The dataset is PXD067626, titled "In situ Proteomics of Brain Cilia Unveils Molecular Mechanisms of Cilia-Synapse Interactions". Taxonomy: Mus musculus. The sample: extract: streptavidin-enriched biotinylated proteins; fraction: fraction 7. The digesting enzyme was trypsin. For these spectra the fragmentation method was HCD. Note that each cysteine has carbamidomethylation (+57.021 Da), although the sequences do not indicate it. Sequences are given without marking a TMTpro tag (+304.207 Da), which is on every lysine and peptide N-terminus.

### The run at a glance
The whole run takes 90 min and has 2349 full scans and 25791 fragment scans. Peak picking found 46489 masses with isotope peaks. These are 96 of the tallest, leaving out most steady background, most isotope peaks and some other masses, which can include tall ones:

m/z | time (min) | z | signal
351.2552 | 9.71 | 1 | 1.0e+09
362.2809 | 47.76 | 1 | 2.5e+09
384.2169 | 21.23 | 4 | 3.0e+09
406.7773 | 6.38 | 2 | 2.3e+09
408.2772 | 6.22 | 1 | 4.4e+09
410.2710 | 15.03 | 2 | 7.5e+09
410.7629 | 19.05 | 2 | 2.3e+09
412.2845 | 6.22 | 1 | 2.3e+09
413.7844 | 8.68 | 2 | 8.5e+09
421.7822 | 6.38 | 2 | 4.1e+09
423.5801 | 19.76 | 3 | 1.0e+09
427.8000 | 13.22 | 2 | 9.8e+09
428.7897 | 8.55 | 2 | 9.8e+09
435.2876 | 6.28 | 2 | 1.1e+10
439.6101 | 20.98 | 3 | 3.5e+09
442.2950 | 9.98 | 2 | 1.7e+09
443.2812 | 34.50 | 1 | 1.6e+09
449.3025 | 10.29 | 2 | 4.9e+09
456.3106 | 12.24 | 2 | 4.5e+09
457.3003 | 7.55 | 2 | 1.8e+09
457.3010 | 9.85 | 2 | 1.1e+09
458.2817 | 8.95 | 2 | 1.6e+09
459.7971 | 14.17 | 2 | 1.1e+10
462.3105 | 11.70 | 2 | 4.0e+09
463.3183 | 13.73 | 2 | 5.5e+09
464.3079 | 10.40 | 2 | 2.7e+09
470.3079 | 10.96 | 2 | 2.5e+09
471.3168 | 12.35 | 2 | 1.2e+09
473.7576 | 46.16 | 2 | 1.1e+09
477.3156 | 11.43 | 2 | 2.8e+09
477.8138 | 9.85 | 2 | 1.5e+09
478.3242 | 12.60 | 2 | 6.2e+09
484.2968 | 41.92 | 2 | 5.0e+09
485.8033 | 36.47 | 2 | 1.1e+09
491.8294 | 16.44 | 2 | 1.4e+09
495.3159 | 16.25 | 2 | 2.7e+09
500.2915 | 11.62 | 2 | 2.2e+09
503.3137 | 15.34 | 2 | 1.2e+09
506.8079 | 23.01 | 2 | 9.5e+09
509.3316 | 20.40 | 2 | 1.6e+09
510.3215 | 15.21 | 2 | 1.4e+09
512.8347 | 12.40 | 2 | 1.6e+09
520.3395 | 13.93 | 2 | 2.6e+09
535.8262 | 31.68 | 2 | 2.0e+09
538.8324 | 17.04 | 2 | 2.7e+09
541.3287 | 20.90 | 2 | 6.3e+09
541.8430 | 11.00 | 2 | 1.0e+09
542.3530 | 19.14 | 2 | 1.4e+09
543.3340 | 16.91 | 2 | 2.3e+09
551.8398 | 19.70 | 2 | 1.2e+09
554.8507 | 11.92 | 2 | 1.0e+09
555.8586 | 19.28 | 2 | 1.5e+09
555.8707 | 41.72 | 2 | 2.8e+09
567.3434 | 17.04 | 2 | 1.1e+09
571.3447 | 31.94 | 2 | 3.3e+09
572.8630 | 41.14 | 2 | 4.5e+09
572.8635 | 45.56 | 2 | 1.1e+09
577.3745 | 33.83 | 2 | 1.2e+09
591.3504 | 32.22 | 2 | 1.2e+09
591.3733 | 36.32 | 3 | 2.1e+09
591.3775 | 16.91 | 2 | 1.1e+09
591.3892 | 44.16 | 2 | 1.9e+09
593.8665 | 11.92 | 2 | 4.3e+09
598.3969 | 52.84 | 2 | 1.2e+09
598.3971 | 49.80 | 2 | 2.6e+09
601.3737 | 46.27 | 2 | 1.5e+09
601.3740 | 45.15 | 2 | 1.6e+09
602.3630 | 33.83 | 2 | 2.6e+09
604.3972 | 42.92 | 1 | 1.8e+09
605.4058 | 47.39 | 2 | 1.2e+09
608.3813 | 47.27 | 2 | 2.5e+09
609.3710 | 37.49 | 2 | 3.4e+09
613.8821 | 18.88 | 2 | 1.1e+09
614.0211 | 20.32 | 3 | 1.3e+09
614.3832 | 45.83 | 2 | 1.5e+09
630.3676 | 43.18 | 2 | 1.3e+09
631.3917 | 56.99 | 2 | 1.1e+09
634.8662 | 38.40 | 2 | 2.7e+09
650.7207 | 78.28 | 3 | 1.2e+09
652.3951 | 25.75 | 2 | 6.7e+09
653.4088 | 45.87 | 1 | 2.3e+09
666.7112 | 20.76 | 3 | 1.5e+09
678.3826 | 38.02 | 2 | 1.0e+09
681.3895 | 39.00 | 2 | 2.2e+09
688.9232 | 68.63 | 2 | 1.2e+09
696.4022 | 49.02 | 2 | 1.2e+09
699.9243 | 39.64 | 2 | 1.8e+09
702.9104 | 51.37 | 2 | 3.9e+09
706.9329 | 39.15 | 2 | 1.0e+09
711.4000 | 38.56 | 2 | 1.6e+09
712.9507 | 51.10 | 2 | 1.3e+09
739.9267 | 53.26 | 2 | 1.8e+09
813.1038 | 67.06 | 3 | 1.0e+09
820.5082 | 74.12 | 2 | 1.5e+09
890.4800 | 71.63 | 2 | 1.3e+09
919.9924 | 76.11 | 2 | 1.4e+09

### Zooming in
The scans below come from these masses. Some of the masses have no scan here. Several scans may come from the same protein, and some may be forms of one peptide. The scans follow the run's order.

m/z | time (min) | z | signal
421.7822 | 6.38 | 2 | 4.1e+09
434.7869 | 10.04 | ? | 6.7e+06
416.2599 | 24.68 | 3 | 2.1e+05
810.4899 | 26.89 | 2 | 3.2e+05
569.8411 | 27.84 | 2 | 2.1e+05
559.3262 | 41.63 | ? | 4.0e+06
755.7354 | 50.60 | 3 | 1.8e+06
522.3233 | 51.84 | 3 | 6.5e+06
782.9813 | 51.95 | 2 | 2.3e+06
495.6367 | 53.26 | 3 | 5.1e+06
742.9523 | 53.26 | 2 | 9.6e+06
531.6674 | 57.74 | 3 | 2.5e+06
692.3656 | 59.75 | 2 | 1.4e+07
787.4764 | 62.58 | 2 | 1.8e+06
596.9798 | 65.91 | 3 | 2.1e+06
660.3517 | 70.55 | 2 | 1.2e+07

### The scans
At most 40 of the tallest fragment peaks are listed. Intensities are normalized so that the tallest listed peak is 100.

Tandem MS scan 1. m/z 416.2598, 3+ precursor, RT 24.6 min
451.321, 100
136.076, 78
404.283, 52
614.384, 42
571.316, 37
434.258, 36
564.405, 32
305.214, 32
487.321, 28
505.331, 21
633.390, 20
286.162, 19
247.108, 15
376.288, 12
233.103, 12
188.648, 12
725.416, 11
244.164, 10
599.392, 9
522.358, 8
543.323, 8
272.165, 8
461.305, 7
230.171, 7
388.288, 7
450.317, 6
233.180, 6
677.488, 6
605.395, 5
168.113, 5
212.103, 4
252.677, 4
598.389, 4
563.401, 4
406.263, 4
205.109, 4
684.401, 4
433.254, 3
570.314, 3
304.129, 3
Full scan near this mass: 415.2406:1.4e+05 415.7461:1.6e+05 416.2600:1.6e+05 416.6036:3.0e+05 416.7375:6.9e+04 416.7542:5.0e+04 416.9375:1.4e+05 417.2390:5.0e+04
Candidates, best first: unassigned

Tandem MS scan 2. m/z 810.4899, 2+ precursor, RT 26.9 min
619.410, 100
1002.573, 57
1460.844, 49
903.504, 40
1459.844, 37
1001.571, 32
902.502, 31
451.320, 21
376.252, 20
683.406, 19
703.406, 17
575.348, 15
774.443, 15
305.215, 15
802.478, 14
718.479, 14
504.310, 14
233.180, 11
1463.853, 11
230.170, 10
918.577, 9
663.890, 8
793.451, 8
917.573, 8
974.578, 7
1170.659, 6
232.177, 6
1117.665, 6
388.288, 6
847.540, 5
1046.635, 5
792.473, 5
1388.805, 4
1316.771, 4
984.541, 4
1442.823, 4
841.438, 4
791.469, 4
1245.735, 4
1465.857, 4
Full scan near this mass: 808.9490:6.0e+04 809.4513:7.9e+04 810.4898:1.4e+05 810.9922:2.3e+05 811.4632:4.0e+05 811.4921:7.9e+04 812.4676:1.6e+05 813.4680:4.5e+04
Candidates, best first:
  AQAQAQVPAK (0.99)
Protein: CCR4-NOT transcription complex subunit 1 (Cnot1, Q6ZQ08)
What each peak is:
- intact tag, 305.215
- b1, 376.252
- y1, 451.320
- b2, 504.310
- b3, 575.348
- y3, 619.410
- b4, 703.406
- y4, 718.479
- b5, 774.443
- b6, 902.502
- y6, 917.573
- b7-NH3, 984.541
- b7, 1001.571

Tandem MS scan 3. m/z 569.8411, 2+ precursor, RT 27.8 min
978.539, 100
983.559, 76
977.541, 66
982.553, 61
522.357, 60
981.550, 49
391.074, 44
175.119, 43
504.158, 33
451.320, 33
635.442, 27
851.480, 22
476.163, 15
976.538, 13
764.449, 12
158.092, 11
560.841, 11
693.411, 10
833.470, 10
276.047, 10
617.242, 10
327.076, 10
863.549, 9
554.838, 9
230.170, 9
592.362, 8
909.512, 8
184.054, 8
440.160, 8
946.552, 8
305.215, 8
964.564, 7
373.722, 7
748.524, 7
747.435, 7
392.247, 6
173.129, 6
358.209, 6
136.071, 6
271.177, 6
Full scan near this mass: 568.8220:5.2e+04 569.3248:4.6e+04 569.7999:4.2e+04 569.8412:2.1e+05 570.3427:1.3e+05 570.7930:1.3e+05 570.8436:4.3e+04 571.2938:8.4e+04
Candidates, best first:
  SSTIGTLR (0.95)
Protein: Desmoglein-4 (Dsg4, Q7TMD7)
What each peak is:
- y1-NH3, 158.092
- y1, 175.119
- y2-NH3, 271.177
- intact tag, 305.215
- b1, 392.247
- parent-H2O^2, 560.841
- b4, 693.411
- y7, 747.435
- b6-H2O, 833.470
- b6, 851.480
- b7-H2O, 946.552
- b7, 964.564

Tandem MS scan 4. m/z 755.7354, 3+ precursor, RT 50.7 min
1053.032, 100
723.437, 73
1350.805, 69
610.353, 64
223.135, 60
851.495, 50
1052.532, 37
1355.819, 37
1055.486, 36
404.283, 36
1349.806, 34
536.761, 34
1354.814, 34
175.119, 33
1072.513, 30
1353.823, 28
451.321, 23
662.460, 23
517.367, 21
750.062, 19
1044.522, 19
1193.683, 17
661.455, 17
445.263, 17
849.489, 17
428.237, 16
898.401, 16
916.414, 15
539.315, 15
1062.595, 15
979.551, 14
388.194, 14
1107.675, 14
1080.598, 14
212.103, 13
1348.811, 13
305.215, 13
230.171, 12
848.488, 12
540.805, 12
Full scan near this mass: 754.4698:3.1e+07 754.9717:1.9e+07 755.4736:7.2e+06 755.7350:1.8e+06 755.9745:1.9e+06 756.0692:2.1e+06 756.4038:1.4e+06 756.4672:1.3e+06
Candidates, best first:
  FSALQQTLPAENTDNRR (0.99)
Protein: Eukaryotic translation initiation factor 4 gamma 1 (Eif4g1, Q6NZJ6)
What each peak is:
- y1, 175.119
- y3^2, 223.135
- intact tag, 305.215
- y6^2, 388.194
- y3-NH3, 428.237
- y3, 445.263
- y9^2, 536.761
- b2, 539.315
- b3, 610.353
- b4, 723.437
- parent-NH3^3, 750.062
- b5, 851.495
- b6, 979.551
- y9-NH3, 1055.486
- b7-H2O, 1062.595
- y9, 1072.513
- b7, 1080.598
- b8, 1193.683

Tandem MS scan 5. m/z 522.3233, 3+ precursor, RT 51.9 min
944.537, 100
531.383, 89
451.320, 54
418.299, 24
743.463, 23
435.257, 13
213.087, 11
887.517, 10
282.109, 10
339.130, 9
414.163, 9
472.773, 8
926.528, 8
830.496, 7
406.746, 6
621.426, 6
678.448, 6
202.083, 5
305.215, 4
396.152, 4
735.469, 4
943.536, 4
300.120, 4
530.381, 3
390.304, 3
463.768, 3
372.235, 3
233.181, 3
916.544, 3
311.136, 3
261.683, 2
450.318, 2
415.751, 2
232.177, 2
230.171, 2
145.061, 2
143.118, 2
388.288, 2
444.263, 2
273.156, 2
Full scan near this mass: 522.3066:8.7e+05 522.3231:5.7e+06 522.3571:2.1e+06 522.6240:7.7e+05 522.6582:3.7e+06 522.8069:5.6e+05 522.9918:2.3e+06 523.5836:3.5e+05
Candidates, best first:
  ILPDSGGVAK (0.99)
Protein: CCR4-NOT transcription complex subunit 1 (Cnot1, Q6ZQ08)
What each peak is:
- int. SG, 145.061
- int. SGG, 202.083
- int. PD, 213.087
- y2^2, 261.683
- int. PDS-H2O, 282.109
- int. PDS, 300.120
- intact tag, 305.215
- a1, 390.304
- int. PDSGG, 414.163
- b1, 418.299
- y1, 451.320
- b2, 531.383
- y3, 621.426
- y4, 678.448
- y5, 735.469
- b4, 743.463
- b5, 830.496
- b6, 887.517
- a7, 916.544
- b7-H2O, 926.528
- b7, 944.537

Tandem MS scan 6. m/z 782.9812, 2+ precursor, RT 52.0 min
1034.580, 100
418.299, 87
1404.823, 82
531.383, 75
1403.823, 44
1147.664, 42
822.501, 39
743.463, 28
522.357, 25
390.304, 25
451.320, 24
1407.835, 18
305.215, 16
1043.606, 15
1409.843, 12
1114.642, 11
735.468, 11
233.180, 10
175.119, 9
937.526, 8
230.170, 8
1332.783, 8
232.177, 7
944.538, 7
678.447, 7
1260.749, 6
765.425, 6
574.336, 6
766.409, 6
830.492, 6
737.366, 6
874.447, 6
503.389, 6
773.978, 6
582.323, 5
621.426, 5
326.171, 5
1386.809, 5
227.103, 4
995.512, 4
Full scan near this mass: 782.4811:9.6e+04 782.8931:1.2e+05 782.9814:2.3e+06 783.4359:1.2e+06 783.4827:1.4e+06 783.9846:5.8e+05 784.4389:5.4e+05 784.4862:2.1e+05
The same neutral mass as scan 5, at another charge and at about the same time. The peaks in common include that scan's b2, b4, b5, b7, y1, y3, y4 and y5.
Candidates, best first:
  ILPDSGGVAK (0.99)
Protein: CCR4-NOT transcription complex subunit 1 (Cnot1, Q6ZQ08)
What each peak is:
- intact tag, 305.215
- int. LPD, 326.171
- a1, 390.304
- b1, 418.299
- y1, 451.320
- a2, 503.389
- y2, 522.357
- b2, 531.383
- y9^2, 574.336
- y3, 621.426
- y4, 678.447
- y5, 735.468
- b4, 743.463
- parent-H2O^2, 773.978
- y6, 822.501
- b5, 830.492
- y7, 937.526
- b7, 944.538
- y8, 1034.580
- b8, 1043.606
- b9, 1114.642
- y9, 1147.664

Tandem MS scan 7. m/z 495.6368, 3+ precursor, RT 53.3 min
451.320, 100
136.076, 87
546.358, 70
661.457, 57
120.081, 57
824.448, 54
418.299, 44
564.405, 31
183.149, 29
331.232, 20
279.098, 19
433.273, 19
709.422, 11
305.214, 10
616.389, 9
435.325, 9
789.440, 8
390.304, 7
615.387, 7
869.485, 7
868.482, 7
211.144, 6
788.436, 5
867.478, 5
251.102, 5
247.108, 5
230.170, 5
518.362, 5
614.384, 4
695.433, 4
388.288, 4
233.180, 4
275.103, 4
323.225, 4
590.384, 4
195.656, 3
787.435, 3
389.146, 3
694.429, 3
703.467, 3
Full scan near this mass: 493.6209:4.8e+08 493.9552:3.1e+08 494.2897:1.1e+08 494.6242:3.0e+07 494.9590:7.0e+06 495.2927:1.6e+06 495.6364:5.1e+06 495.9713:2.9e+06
Candidates, best first:
  IQYDPIK (0.99)
Protein: Intermembrane lipid transfer protein VPS13A (Vps13a, Q5H8C4)
What each peak is:
- imm. Y, 136.076
- int. PI-CO, 183.149
- int. PI, 211.144
- int. YD-CO, 251.102
- int. YD, 279.098
- intact tag, 305.214
- y3^2, 331.232
- a1, 390.304
- b1, 418.299
- y1, 451.320
- a2, 518.362
- b2, 546.358
- y2, 564.405
- y3, 661.457
- b3, 709.422
- b4, 824.448

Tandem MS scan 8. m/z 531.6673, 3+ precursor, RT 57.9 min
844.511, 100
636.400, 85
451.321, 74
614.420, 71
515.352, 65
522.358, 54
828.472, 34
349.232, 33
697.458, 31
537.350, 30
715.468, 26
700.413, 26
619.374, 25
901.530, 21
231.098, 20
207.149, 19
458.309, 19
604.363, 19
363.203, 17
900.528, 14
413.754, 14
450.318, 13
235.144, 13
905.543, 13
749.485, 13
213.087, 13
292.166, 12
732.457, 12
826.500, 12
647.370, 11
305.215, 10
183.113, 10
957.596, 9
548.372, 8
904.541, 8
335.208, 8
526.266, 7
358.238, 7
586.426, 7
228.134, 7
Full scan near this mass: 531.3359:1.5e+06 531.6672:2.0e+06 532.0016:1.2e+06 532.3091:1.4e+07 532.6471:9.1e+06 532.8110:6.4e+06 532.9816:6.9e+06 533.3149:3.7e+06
Candidates, best first:
  PLVTEINAK (0.99)
Protein: Intermembrane lipid transfer protein VPS13A (Vps13a, Q5H8C4)
What each peak is:
- int. TE-H2O, 213.087
- int. IN, 228.134
- int. TE, 231.098
- intact tag, 305.215
- y1, 451.321
- b2, 515.352
- y2, 522.358
- a3, 586.426
- b3, 614.420
- y3-NH3, 619.374
- y3, 636.400
- b4-H2O, 697.458
- b4, 715.468
- y4-NH3, 732.457
- y4, 749.485
- b5-H2O, 826.500
- b5, 844.511
- b6, 957.596

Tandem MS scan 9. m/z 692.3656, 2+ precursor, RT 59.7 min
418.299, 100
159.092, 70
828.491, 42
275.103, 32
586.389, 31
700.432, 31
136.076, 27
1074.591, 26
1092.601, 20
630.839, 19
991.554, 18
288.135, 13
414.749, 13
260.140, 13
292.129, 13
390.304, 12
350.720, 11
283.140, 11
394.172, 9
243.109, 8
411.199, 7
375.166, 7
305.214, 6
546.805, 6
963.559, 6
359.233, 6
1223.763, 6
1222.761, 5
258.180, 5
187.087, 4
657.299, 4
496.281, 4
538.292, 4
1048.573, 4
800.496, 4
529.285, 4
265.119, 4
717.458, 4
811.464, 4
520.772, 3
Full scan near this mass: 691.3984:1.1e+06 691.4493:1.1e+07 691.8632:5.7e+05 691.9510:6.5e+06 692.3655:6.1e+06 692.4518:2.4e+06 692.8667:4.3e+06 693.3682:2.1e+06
Candidates, best first:
  LPANQYTWS (0.99)
Protein: Tripeptidyl-peptidase 2 (Tpp2, Q64514)
What each peak is:
- imm. Y, 136.076
- imm. W, 159.092
- int. NQ, 243.109
- int. TW-CO, 260.140
- int. YT, 265.119
- int. PAN, 283.140
- int. TW, 288.135
- y2, 292.129
- intact tag, 305.214
- y3-H2O, 375.166
- a1, 390.304
- int. PANQ, 411.199
- b1, 418.299
- b3, 586.389
- b4, 700.432
- a5, 800.496
- b5-NH3, 811.464
- b5, 828.491
- a6, 963.559
- b6, 991.554
- b7-H2O, 1074.591
- b7, 1092.601

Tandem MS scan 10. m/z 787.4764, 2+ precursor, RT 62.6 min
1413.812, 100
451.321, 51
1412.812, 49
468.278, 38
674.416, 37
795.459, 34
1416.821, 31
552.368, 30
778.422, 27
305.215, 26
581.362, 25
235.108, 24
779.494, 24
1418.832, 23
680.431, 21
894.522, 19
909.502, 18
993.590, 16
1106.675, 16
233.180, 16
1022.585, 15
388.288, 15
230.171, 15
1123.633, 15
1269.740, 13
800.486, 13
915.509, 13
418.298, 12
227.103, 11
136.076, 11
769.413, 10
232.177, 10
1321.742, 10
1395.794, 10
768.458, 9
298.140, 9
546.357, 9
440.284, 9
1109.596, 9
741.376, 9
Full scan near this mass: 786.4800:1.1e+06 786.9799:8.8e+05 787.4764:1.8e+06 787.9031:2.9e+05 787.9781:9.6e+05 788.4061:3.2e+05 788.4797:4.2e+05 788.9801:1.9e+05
Candidates, best first:
  YLVDNLTK (0.99)
Protein: CCR4-NOT transcription complex subunit 1 (Cnot1, Q6ZQ08)
What each peak is:
- imm. Y, 136.076
- intact tag, 305.215
- a1, 440.284
- y1, 451.321
- b1, 468.278
- y2, 552.368
- b2, 581.362
- b3, 680.431
- y4, 779.494
- b4, 795.459
- y5, 894.522
- b5, 909.502
- y6, 993.590
- b6, 1022.585
- y7, 1106.675
- b7, 1123.633

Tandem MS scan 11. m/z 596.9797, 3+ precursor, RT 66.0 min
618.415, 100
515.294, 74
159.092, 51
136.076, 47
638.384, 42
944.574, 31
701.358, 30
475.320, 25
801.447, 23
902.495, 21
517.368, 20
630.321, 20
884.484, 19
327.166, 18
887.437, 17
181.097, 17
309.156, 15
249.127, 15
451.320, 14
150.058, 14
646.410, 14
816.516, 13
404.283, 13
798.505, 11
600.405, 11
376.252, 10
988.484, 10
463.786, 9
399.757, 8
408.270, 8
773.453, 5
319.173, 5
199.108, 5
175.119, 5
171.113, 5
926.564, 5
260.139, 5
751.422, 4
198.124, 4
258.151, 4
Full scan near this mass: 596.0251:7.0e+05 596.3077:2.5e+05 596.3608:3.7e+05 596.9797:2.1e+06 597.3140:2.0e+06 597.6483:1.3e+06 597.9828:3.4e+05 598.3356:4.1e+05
Candidates, best first:
  AVYYTWADPVGSR (0.99)
Protein: Intermembrane lipid transfer protein VPS13A (Vps13a, Q5H8C4)
What each peak is:
- imm. Y, 136.076
- imm. W, 159.092
- y1, 175.119
- y5^2, 258.151
- y3, 319.173
- b1, 376.252
- b2, 475.320
- y5, 515.294
- y6, 630.321
- b3, 638.384
- y7, 701.358
- a4, 773.453
- b4, 801.447
- b5-H2O, 884.484
- y8, 887.437
- b5, 902.495
- y9, 988.484

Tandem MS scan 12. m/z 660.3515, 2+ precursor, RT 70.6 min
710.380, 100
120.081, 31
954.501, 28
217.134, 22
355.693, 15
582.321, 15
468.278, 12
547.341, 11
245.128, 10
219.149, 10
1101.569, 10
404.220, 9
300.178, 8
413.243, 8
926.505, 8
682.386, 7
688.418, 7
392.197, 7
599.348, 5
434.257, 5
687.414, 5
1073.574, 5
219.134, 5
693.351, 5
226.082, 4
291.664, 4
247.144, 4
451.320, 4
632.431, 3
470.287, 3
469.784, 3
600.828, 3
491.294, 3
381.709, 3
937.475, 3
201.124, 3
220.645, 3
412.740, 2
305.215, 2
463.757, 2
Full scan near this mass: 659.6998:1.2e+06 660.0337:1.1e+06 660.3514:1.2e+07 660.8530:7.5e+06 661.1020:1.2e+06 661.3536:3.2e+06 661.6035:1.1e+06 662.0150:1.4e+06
Candidates, best first:
  YNQPFFVT (0.98)
Protein: Tripeptidyl-peptidase 2 (Tpp2, Q64514)
What each peak is:
- imm. F, 120.081
- y2-H2O, 201.124
- int. PF-CO, 217.134
- y2, 219.134
- int. FV-CO, 219.149
- int. PF, 245.128
- int. FV, 247.144
- intact tag, 305.215
- int. PFF, 392.197
- b1, 468.278
- b2, 582.321
- a3, 682.386
- b3-NH3, 693.351
- b3, 710.380
- a5, 926.505
- b5-NH3, 937.475
- b5, 954.501
- a6, 1073.574
- b6, 1101.569

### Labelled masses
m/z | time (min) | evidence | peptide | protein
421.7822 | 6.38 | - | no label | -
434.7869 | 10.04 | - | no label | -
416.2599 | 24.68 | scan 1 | no label | -
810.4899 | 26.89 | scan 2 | AQAQAQVPAK | Cnot1
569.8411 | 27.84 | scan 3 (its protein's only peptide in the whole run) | SSTIGTLR | Dsg4 (rests on one peptide)
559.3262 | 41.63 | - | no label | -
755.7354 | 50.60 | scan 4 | FSALQQTLPAENTDNRR | Eif4g1
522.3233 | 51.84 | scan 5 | ILPDSGGVAK | Cnot1
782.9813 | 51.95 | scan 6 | ILPDSGGVAK | Cnot1
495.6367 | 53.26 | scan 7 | IQYDPIK | Vps13a
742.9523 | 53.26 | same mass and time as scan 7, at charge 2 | IQYDPIK | Vps13a
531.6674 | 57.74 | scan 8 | PLVTEINAK | Vps13a
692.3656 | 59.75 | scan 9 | LPANQYTWS | Tpp2
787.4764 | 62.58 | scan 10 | YLVDNLTK | Cnot1
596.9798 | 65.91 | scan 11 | AVYYTWADPVGSR | Vps13a
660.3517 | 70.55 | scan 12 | YNQPFFVT | Tpp2

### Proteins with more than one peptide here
- Scans 2, 5, 6 and 10: 3 peptides of CCR4-NOT transcription complex subunit 1 (Cnot1, Q6ZQ08). These scans cover residues 15-22, 239-248 and 1019-1028 of its 2375 residues.
- Scans 7, 8 and 11: 3 peptides of Intermembrane lipid transfer protein VPS13A (Vps13a, Q5H8C4). These scans cover residues 96-102, 1084-1092 and 2437-2449 of its 3166 residues.
- Scans 9 and 12: 2 peptides of Tripeptidyl-peptidase 2 (Tpp2, Q64514). These scans cover residues 402-410 and 945-952 of its 1262 residues.